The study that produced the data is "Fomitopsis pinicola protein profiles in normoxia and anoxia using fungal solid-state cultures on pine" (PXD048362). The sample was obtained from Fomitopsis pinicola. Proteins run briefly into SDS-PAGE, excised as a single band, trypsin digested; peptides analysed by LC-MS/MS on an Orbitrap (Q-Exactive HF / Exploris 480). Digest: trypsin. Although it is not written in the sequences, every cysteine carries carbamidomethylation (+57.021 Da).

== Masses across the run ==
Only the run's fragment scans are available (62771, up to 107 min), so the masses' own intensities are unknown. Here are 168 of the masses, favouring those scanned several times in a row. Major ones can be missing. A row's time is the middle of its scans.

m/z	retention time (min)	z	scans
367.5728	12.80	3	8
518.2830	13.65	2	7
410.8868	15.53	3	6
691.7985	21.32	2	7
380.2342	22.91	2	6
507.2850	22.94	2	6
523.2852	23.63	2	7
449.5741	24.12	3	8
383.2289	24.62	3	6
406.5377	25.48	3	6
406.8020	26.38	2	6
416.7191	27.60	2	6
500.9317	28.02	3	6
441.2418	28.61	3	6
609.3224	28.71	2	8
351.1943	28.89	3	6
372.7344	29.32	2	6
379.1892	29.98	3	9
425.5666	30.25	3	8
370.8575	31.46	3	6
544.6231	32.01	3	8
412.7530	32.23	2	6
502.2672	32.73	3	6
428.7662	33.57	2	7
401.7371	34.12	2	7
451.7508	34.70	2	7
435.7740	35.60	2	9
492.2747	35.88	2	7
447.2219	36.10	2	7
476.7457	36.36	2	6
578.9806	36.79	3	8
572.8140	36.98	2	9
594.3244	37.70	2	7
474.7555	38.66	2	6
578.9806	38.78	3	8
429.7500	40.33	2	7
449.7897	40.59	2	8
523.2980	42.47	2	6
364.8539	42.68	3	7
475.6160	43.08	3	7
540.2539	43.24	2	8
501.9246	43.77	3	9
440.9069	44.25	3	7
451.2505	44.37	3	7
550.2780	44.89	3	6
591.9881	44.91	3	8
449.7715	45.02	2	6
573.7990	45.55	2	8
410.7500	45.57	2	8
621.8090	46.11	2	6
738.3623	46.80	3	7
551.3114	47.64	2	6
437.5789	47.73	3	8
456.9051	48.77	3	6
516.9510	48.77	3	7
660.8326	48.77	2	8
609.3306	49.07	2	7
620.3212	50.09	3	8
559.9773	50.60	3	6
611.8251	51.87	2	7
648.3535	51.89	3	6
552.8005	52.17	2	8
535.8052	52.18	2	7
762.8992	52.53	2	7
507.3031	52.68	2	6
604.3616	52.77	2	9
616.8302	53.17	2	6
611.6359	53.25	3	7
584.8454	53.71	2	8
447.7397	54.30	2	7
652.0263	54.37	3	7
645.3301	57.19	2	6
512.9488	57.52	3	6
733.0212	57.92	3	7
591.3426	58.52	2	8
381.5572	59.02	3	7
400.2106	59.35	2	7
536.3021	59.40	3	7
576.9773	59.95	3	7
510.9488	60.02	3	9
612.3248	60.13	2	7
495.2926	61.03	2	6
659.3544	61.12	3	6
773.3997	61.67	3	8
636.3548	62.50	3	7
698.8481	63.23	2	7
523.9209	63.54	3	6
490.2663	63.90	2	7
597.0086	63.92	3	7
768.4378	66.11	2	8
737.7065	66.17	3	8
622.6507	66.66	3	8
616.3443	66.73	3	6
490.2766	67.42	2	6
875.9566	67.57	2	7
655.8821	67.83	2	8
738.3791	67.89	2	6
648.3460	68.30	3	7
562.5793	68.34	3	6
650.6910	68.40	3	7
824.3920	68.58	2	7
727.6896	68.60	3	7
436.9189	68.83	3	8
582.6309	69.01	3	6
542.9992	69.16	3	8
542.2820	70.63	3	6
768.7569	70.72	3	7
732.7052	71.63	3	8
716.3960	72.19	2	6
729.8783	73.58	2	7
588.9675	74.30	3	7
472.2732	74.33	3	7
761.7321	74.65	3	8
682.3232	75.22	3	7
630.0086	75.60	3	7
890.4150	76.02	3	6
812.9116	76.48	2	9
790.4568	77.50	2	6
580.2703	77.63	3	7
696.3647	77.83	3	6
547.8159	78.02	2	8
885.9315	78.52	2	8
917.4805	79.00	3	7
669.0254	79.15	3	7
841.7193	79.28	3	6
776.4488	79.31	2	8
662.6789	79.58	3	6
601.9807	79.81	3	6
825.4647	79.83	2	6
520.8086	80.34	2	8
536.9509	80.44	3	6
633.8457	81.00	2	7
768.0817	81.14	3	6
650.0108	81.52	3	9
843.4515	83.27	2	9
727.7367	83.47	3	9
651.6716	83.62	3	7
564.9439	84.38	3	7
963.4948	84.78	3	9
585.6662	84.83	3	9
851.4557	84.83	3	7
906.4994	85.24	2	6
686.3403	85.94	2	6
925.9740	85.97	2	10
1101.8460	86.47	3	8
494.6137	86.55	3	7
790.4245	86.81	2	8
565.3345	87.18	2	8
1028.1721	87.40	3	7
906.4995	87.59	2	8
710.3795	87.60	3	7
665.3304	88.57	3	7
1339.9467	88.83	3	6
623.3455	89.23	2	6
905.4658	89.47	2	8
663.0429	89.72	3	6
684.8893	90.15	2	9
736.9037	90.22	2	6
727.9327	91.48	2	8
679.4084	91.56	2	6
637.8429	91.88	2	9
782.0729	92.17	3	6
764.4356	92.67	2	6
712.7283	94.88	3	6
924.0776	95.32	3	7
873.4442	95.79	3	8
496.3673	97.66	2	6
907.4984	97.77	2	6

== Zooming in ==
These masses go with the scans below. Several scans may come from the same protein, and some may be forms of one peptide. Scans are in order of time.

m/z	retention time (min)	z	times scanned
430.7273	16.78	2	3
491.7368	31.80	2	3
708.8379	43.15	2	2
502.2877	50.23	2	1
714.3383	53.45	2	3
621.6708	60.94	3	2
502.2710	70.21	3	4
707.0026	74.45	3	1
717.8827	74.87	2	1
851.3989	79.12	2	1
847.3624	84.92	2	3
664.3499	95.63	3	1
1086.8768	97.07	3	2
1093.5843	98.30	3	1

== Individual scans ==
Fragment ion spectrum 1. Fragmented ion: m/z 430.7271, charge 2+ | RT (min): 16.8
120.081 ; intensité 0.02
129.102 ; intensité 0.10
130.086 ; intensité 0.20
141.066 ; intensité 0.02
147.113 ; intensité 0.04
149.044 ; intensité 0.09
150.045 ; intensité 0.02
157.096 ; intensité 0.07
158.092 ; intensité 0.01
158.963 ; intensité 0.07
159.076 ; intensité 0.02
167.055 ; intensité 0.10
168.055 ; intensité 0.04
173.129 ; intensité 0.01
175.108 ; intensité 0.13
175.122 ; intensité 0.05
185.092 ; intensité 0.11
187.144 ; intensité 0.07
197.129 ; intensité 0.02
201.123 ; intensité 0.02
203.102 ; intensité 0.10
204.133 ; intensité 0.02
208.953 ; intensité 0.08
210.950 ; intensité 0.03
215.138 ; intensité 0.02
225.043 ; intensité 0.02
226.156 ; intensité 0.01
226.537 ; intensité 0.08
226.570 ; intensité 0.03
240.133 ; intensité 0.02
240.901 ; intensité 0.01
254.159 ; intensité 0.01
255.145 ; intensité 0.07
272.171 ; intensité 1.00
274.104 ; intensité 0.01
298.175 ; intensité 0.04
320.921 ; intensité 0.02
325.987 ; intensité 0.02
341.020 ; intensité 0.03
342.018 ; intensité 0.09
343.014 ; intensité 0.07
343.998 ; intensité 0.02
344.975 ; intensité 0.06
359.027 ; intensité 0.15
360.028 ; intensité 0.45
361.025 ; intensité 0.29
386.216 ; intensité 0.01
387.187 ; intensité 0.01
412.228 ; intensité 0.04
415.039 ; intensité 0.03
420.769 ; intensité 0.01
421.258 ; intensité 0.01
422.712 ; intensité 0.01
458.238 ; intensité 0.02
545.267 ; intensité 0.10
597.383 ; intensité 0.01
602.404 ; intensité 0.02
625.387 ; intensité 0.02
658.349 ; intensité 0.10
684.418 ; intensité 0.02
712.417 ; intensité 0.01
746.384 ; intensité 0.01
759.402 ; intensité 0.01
Match: TTLSADPR, confident
Protein: Phosphoenolpyruvate carboxykinase (ATP) (FOMPIDRAFT_1117902, S8EDA9, Fomitopsis schrenkii)
Matched peaks: 272.171 (y2), 175.108 (a2), 185.092 (b2-H2O), 203.102 (b2), 545.267 (y5), 658.349 (y6), 255.145 (y2-NH3), 175.122 (y1), 298.175 (b3-H2O), 458.238 (y4), 254.159 (y2-H2O), 387.187 (int LSAD), 759.402 (y7), 158.092 (y1-NH3), 274.104 (int SAD)

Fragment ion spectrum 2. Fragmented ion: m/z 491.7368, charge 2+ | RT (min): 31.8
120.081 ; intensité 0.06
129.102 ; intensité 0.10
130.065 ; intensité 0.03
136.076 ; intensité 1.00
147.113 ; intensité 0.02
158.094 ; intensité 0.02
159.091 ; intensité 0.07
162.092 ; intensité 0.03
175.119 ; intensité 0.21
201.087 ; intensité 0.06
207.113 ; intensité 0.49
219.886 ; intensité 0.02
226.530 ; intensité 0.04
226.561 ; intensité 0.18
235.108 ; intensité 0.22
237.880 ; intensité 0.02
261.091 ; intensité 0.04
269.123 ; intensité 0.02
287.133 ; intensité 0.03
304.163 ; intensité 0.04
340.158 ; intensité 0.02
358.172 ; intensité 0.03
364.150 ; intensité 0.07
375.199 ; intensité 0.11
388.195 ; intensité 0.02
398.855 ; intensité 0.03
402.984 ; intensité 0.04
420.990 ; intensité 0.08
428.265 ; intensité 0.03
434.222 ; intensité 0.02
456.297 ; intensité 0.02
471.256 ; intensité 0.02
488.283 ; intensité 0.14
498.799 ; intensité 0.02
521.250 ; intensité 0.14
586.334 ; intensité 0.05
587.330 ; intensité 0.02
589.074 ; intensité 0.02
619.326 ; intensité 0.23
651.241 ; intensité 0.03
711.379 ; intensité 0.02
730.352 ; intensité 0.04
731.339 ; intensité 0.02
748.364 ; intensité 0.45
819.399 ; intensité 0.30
Match: YAEMLAER, confident
Protein: Phosphoenolpyruvate carboxykinase (ATP) (FOMPIDRAFT_1117902, S8EDA9, Fomitopsis schrenkii)
Matched peaks: 136.076 (immonium Y), 207.113 (a2), 748.364 (y6), 819.399 (y7), 619.326 (y5), 235.108 (b2), 175.119 (y1), 488.283 (y4), 375.199 (y3), 364.150 (b3), 201.087 (int AE), 730.352 (y6-H2O), 261.091 (int EM), 304.163 (y2), 358.172 (y3-NH3), 287.133 (y2-NH3), 471.256 (y4-NH3), 731.339 (y6-NH3), 158.094 (y1-NH3)

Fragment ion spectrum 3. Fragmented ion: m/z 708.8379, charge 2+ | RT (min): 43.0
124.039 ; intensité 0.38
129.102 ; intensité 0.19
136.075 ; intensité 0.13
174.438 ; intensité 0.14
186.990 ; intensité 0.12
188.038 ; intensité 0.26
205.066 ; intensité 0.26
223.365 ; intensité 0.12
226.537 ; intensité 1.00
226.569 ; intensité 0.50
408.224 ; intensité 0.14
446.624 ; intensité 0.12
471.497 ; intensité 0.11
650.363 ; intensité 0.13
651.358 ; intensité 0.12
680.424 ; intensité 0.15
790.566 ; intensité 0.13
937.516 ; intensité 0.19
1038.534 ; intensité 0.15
Match: GM[+15.9949]SSTTSVEINFK, probable
Protein: Phosphoenolpyruvate carboxykinase (ATP) (FOMPIDRAFT_1117902, S8EDA9, Fomitopsis schrenkii)
Matched peaks: 205.066 (b2), 937.516 (y8), 129.102 (y1-H2O), 1038.534 (y9), 408.224 (y3), 650.363 (y5)

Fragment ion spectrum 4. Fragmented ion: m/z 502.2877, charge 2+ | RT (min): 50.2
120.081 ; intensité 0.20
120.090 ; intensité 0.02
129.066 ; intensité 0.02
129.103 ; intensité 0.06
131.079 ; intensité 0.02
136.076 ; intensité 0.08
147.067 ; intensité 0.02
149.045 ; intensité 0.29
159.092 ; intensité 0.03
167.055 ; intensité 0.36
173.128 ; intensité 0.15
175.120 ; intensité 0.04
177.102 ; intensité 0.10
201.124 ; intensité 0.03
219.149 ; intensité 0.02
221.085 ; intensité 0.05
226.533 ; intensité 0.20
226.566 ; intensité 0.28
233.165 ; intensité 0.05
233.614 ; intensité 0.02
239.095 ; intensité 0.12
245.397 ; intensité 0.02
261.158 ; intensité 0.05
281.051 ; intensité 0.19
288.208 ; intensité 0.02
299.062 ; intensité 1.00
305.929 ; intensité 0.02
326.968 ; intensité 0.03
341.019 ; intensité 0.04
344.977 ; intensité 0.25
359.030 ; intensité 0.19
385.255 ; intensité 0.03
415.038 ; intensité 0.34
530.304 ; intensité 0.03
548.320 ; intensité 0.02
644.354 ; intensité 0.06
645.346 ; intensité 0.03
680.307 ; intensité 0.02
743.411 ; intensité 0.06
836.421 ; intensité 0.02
Match: LFVNLQGGR, probable
Protein: Small nuclear ribonucleoprotein G (DAEQUDRAFT_665797, A0A165S6F0, Daedalea quercina)
Matched peaks: 120.081 (immonium F), 743.411 (y7), 644.354 (y6), 233.165 (a2), 261.158 (b2), 175.120 (y1), 530.304 (y5)

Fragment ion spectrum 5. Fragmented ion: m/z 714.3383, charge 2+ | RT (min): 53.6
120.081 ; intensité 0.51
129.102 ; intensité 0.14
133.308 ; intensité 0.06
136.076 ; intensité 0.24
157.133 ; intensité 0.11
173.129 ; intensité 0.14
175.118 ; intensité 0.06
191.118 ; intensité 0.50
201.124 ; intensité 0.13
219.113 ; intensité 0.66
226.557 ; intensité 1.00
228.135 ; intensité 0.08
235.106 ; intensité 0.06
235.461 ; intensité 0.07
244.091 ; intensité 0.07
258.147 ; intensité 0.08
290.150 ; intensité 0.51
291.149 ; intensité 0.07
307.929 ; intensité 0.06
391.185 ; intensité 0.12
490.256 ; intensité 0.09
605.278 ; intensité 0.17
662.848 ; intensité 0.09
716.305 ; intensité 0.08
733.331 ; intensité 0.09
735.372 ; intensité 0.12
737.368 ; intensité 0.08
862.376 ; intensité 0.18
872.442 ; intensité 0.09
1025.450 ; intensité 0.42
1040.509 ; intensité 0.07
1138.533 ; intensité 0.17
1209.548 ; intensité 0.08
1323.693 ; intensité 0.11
Match: AFALYEQDVDEK, confident
Protein: Phosphoenolpyruvate carboxykinase (ATP) (FOMPIDRAFT_1117902, S8EDA9, Fomitopsis schrenkii)
Matched peaks: 219.113 (b2), 120.081 (immonium F), 290.150 (b3), 191.118 (a2), 1025.450 (y8), 136.076 (immonium Y), 862.376 (y7), 1138.533 (y9), 605.278 (y5), 129.102 (y1-H2O), 391.185 (y3), 490.256 (y4), 733.331 (y6), 1209.548 (y10), 716.305 (y6-NH3), 258.147 (y2-H2O), 244.091 (int QD)

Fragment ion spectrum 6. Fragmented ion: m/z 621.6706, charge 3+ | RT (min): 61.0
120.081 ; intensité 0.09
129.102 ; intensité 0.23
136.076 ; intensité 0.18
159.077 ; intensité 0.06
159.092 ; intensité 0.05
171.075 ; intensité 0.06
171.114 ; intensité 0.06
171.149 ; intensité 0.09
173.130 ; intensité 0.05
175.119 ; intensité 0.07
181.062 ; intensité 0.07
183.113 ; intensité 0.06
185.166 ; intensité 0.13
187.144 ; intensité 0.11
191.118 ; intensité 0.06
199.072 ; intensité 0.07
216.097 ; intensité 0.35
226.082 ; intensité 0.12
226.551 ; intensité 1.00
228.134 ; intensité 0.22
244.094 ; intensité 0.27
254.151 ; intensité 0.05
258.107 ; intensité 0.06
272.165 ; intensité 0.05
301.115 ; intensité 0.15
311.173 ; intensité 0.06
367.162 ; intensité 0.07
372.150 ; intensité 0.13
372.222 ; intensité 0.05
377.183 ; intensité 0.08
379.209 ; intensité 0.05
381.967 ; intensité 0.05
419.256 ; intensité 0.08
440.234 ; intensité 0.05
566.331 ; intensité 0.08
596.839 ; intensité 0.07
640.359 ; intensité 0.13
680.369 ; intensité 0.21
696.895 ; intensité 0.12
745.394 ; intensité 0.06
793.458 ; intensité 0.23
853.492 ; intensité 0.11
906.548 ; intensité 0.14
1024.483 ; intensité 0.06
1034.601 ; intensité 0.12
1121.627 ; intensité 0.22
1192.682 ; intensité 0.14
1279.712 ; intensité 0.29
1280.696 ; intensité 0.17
Match: NEGAVISASGALINFSGKK, confident
Protein: Phosphoenolpyruvate carboxykinase (ATP) (FOMPIDRAFT_1117902, S8EDA9, Fomitopsis schrenkii)
Matched peaks: 216.097 (a2), 1279.712 (y13), 244.094 (b2), 129.102 (y1-H2O), 793.458 (y7), 1121.627 (y11), 228.134 (int IN), 680.369 (y6), 301.115 (b3), 906.548 (y8), 1192.682 (y12), 372.150 (b4), 640.359 (y13++), 226.082 (b2-H2O), 1034.601 (y10), 696.895 (y14++), 120.081 (immonium F), 566.331 (y5), 419.256 (y4), 596.839 (y12++), 171.114 (int AV), 159.077 (int SA), 258.107 (int EGA)

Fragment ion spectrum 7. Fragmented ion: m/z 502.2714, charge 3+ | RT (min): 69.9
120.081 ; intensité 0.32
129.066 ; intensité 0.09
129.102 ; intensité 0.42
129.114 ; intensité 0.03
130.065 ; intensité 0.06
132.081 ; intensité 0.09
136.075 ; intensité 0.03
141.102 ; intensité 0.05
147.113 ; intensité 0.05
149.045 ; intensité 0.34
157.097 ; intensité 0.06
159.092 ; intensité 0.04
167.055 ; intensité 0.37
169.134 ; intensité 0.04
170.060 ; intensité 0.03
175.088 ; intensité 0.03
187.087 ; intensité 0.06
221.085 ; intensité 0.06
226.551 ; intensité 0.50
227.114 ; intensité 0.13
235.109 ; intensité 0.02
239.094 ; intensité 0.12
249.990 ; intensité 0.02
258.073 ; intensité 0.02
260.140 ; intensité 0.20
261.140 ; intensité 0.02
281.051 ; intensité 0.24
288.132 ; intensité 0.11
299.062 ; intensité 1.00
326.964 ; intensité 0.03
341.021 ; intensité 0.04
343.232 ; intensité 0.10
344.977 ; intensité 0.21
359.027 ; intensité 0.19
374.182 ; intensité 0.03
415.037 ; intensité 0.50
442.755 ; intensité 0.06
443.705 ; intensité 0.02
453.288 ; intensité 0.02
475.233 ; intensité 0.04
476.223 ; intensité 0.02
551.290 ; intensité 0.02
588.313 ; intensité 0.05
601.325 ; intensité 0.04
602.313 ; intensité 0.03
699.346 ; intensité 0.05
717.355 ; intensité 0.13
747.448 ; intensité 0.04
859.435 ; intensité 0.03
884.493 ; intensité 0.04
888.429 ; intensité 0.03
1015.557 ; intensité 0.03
Match: GVFSVMHYLQPVK, confident
Protein: Phosphoenolpyruvate carboxykinase (ATP) (FOMPIDRAFT_1117902, S8EDA9, Fomitopsis schrenkii)
Matched peaks: 129.102 (a2), 120.081 (immonium F), 343.232 (y3), 157.097 (b2), 442.755 (y7++), 147.113 (y1), 747.448 (y6), 884.493 (y7), 601.325 (y10++), 1015.557 (y8), 136.075 (immonium Y)
Probable co-eluting peptide: TWEITFHA, 2+, precursor 502.75. Ions: 227.114 (y2), 288.132 (b2), 374.182 (y3), 475.233 (y4), 588.313 (y5), 717.355 (y6)

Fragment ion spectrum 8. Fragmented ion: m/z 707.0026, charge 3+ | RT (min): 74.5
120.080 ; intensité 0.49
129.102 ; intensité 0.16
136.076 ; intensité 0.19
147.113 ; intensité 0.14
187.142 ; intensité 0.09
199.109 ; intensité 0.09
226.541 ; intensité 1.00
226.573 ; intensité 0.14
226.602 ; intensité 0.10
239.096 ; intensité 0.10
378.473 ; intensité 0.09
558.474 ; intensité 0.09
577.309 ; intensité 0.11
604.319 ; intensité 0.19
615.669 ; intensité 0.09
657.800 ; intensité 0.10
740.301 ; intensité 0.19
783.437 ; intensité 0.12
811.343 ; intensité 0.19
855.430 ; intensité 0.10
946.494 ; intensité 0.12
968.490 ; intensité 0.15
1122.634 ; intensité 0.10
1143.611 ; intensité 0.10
Match: LVGRDLEYFSQAGFDMDR, possible
Protein: Phosphoenolpyruvate carboxykinase (ATP) (FOMPIDRAFT_1117902, S8EDA9, Fomitopsis schrenkii), if the peptide is right
Matched peaks: 120.080 (immonium F), 811.343 (y7), 136.076 (immonium Y), 740.301 (y6), 946.494 (b8), 783.437 (b7)

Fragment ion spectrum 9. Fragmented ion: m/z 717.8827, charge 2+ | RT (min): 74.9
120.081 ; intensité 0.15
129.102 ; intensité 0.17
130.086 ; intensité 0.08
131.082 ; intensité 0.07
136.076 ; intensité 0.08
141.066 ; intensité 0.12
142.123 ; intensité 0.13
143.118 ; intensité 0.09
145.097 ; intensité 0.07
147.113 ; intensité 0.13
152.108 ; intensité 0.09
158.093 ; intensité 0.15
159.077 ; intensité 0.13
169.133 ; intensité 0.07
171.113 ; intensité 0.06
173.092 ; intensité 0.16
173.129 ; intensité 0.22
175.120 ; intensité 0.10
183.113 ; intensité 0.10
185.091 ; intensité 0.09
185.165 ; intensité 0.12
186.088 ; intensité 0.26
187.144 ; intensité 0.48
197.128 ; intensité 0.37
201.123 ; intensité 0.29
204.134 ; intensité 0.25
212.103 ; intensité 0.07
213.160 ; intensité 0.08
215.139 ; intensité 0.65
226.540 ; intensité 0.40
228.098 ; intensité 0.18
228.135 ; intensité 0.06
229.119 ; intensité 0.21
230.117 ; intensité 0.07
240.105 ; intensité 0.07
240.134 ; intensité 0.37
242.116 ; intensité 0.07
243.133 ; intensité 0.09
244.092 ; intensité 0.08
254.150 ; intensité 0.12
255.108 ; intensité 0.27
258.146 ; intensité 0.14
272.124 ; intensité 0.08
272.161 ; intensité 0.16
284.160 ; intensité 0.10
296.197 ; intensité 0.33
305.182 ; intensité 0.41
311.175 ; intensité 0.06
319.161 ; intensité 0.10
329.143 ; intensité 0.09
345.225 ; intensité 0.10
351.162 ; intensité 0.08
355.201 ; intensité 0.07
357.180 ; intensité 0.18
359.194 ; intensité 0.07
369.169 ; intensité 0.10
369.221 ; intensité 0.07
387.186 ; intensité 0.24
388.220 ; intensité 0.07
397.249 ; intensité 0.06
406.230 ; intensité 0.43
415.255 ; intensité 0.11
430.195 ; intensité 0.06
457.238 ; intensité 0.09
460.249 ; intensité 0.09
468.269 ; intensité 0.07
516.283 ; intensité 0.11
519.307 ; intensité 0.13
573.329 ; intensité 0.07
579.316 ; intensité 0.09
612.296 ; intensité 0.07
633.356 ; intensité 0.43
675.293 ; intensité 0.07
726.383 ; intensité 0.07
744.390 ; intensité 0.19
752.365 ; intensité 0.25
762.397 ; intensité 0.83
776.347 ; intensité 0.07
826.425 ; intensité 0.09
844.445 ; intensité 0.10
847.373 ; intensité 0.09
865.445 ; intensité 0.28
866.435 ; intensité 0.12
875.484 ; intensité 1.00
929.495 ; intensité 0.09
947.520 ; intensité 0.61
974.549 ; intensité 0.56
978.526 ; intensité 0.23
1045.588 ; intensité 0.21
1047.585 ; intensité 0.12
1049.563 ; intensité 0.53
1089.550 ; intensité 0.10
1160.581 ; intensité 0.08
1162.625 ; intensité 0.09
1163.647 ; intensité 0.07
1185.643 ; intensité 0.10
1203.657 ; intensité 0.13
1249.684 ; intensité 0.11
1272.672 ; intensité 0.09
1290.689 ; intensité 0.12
Match: NASIALLYEDAVR, confident
Protein: Phosphoenolpyruvate carboxykinase (ATP) (FOMPIDRAFT_1117902, S8EDA9, Fomitopsis schrenkii)
Matched peaks: 1049.563 (y9), 865.445 (y7), 255.108 (b3-H2O), 186.088 (b2), 752.365 (y6), 978.526 (y8), 158.093 (a2), 1249.684 (y11), 516.283 (y9-H2O++), 175.120 (y1), 345.225 (y3), 457.238 (b5), 460.249 (y4), 136.076 (immonium Y)

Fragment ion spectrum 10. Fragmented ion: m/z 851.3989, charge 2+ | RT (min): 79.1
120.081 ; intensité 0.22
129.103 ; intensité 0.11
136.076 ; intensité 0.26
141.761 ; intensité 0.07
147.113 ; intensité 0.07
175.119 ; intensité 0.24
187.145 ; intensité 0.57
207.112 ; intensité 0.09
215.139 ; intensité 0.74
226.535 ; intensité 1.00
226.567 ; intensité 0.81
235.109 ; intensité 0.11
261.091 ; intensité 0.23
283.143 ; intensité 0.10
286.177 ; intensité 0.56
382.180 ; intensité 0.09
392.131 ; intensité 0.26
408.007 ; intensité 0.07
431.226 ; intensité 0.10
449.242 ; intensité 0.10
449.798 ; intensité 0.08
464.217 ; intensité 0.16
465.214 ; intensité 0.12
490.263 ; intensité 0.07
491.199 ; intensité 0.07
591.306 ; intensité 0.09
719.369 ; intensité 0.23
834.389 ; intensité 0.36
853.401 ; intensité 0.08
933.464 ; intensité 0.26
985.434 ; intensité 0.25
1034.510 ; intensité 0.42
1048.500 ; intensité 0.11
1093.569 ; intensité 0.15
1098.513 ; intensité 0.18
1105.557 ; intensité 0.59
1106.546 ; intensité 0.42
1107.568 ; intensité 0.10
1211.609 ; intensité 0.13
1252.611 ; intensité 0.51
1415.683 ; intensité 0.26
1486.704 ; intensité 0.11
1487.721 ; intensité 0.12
Match: MEMVILGTEYAGEMK, confident
Protein: Phosphoenolpyruvate carboxykinase (ATP) (FOMPIDRAFT_1117902, S8EDA9, Fomitopsis schrenkii)
Matched peaks: 392.131 (b3), 136.076 (immonium Y), 985.434 (y9), 261.091 (b2), 1098.513 (y10), 464.217 (y4), 129.103 (y1-H2O), 147.113 (y1), 491.199 (b4)

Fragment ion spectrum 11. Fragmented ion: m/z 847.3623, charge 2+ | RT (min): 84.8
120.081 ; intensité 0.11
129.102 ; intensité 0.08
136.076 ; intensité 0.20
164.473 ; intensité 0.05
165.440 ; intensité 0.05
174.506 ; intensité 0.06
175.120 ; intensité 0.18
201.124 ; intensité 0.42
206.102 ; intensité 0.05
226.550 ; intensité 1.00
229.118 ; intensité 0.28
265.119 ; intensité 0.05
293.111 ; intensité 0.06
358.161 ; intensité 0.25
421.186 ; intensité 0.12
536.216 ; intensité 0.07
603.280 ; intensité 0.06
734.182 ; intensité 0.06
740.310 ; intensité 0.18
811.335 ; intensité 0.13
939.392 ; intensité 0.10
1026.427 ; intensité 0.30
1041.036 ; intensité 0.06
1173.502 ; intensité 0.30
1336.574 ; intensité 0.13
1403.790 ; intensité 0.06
Match: DLEYFSQAGFDMDR, confident
Protein: Phosphoenolpyruvate carboxykinase (ATP) (FOMPIDRAFT_1117902, S8EDA9, Fomitopsis schrenkii)
Matched peaks: 201.124 (a2), 1026.427 (y9), 1173.502 (y10), 229.118 (b2), 358.161 (b3), 136.076 (immonium Y), 740.310 (y6), 175.120 (y1), 811.335 (y7), 1336.574 (y11), 421.186 (y3), 120.081 (immonium F), 939.392 (y8), 536.216 (y4), 293.111 (int EY), 265.119 (int EY-CO)

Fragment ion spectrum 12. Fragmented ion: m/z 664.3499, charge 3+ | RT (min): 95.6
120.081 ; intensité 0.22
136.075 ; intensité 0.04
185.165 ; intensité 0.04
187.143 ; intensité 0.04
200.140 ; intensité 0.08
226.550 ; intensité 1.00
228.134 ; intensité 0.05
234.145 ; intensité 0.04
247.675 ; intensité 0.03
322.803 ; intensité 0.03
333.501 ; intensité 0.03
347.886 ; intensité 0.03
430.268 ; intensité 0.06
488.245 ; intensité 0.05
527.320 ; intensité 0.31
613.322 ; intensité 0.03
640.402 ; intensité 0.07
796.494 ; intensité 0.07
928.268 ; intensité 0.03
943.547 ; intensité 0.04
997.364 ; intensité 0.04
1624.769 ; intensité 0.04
Match: NIIM[+15.9949]LTCDAFGVLPPVSK, probable
Protein: Phosphoenolpyruvate carboxykinase (ATP) (FOMPIDRAFT_1117902, S8EDA9, Fomitopsis schrenkii)
Matched peaks: 527.320 (y5), 120.081 (immonium F), 200.140 (a2), 640.402 (y6), 796.494 (y8), 430.268 (y4), 228.134 (b2), 488.245 (b4), 943.547 (y9), 234.145 (y2)

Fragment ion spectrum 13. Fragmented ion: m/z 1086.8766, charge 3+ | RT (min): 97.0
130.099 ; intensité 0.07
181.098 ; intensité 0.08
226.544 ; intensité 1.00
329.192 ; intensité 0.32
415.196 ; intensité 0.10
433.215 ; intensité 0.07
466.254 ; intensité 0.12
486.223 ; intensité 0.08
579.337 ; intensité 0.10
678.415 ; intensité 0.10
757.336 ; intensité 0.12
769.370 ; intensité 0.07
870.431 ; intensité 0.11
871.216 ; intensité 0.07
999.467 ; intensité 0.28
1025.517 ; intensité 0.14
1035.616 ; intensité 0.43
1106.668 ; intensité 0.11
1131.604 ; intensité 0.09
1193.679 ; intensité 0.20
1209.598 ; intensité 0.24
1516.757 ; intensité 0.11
Match: TPGTEDGVLEPIPTFSTCYSAPFIVLHPGR, probable
Protein: Phosphoenolpyruvate carboxykinase (ATP) (FOMPIDRAFT_1117902, S8EDA9, Fomitopsis schrenkii)
Matched peaks: 1035.616 (y9), 329.192 (y3), 999.467 (b10), 1209.598 (b12), 1193.679 (y11), 1025.517 (y18++), 757.336 (b8), 466.254 (y4), 1516.757 (y13), 1106.668 (y10), 870.431 (b9), 579.337 (y5), 678.415 (y6), 181.098 (b2-H2O), 486.223 (b5)

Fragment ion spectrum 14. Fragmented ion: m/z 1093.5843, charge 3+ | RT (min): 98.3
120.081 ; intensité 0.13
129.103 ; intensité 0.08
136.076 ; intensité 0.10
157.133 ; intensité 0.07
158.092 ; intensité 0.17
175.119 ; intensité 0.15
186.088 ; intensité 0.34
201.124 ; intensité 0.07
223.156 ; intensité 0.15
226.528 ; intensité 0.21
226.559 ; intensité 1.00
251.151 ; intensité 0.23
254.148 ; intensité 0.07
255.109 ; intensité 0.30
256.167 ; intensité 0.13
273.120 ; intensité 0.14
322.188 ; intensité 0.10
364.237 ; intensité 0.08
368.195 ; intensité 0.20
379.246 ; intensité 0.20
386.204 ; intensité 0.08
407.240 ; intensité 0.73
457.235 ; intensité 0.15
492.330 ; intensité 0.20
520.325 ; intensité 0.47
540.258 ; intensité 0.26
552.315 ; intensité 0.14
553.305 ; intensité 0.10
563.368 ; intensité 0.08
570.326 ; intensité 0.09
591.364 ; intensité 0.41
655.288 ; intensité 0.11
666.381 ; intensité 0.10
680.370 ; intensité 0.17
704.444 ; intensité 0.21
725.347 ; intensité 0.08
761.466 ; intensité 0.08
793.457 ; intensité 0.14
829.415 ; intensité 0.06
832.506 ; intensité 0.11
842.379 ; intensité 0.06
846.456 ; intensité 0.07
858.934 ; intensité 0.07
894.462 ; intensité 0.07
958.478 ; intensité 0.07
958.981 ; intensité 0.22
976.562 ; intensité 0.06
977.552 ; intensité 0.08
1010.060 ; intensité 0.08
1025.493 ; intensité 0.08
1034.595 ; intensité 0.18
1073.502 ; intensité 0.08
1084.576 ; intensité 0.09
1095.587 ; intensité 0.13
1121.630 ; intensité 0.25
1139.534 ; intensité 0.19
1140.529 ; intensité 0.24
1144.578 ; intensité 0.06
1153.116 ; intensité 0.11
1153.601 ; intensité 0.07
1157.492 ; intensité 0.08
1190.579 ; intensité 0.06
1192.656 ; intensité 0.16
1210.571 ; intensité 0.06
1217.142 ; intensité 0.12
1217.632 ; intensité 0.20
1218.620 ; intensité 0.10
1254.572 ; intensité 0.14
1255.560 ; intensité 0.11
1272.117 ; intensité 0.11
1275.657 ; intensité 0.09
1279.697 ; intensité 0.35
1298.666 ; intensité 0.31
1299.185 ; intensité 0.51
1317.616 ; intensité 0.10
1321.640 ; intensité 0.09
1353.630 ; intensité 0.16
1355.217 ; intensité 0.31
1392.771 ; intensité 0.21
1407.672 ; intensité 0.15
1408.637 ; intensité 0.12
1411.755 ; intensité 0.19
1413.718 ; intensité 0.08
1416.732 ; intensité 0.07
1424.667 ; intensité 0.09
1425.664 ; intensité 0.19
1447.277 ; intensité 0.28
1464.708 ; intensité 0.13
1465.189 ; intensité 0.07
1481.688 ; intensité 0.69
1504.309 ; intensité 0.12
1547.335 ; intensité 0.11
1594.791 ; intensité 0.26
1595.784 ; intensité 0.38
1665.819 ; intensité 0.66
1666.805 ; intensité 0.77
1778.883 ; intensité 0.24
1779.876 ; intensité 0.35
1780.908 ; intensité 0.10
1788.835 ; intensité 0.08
Against scan 6, the neutral mass is about 1415.74 Da heavier. The peaks in common include that scan's y6, y7, y10, y11, y12 and y13.
Match: NASIALLYEDAVRNEGAVISASGALINFSGKK, confident
Protein: Phosphoenolpyruvate carboxykinase (ATP) (FOMPIDRAFT_1117902, S8EDA9, Fomitopsis schrenkii)
Matched peaks: 1279.697 (y13), 186.088 (b2), 1355.217 (y26++), 1298.666 (y25++), 255.109 (b3-H2O), 1447.277 (y28++), 1121.630 (y11), 1392.771 (y14), 368.195 (b4-H2O), 1411.755 (y27++), 1034.595 (y10), 680.370 (y6), 158.092 (a2), 1192.656 (y12), 457.235 (b5), 273.120 (b3), 793.457 (y7), 552.315 (b6-H2O), 120.081 (immonium F), 1217.142 (y24++), 1547.335 (y30++), 666.381 (b7-NH3), 136.076 (immonium Y), 553.305 (b6-NH3), 570.326 (b6), 1010.060 (y20++), 1073.502 (b10-NH3), 129.103 (y1-H2O), 386.204 (b4), 894.462 (b17++), 1416.732 (b13), 958.478 (b9-NH3), 846.456 (b8), 858.934 (b16++)

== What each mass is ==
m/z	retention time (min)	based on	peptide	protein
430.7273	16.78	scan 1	TTLSADPR	Phosphoenolpyruvate carboxykinase (ATP) (S8EDA9)
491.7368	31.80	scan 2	YAEMLAER	Phosphoenolpyruvate carboxykinase (ATP) (S8EDA9)
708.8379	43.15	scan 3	GM[+15.9949]SSTTSVEINFK	Phosphoenolpyruvate carboxykinase (ATP) (S8EDA9)
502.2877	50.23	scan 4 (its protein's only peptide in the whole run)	LFVNLQGGR	Small nuclear ribonucleoprotein G (A0A165S6F0) (rests on one peptide)
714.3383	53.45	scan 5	AFALYEQDVDEK	Phosphoenolpyruvate carboxykinase (ATP) (S8EDA9)
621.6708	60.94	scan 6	NEGAVISASGALINFSGKK	Phosphoenolpyruvate carboxykinase (ATP) (S8EDA9)
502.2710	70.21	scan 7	GVFSVMHYLQPVK	Phosphoenolpyruvate carboxykinase (ATP) (S8EDA9)
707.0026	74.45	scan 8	LVGRDLEYFSQAGFDMDR (uncertain)	Phosphoenolpyruvate carboxykinase (ATP) (S8EDA9), if the peptide is right
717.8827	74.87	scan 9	NASIALLYEDAVR	Phosphoenolpyruvate carboxykinase (ATP) (S8EDA9)
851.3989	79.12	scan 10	MEMVILGTEYAGEMK	Phosphoenolpyruvate carboxykinase (ATP) (S8EDA9)
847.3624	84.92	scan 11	DLEYFSQAGFDMDR	Phosphoenolpyruvate carboxykinase (ATP) (S8EDA9)
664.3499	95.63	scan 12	NIIM[+15.9949]LTCDAFGVLPPVSK	Phosphoenolpyruvate carboxykinase (ATP) (S8EDA9)
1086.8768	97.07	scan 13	TPGTEDGVLEPIPTFSTCYSAPFIVLHPGR	Phosphoenolpyruvate carboxykinase (ATP) (S8EDA9)
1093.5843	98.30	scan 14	NASIALLYEDAVRNEGAVISASGALINFSGKK	Phosphoenolpyruvate carboxykinase (ATP) (S8EDA9)

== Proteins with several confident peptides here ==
- Scans 1, 2, 3, 5, 6, 7, 9, 10, 11, 12, 13 and 14: 12 peptides of Phosphoenolpyruvate carboxykinase (ATP) (FOMPIDRAFT_1117902, S8EDA9, Fomitopsis schrenkii). These scans cover residues 32-45, 51-82, 199-211, 213-227, 229-241, 272-279, 374-391, 409-446 and 542-553 of its 562 residues. Scan 8 may belong here too.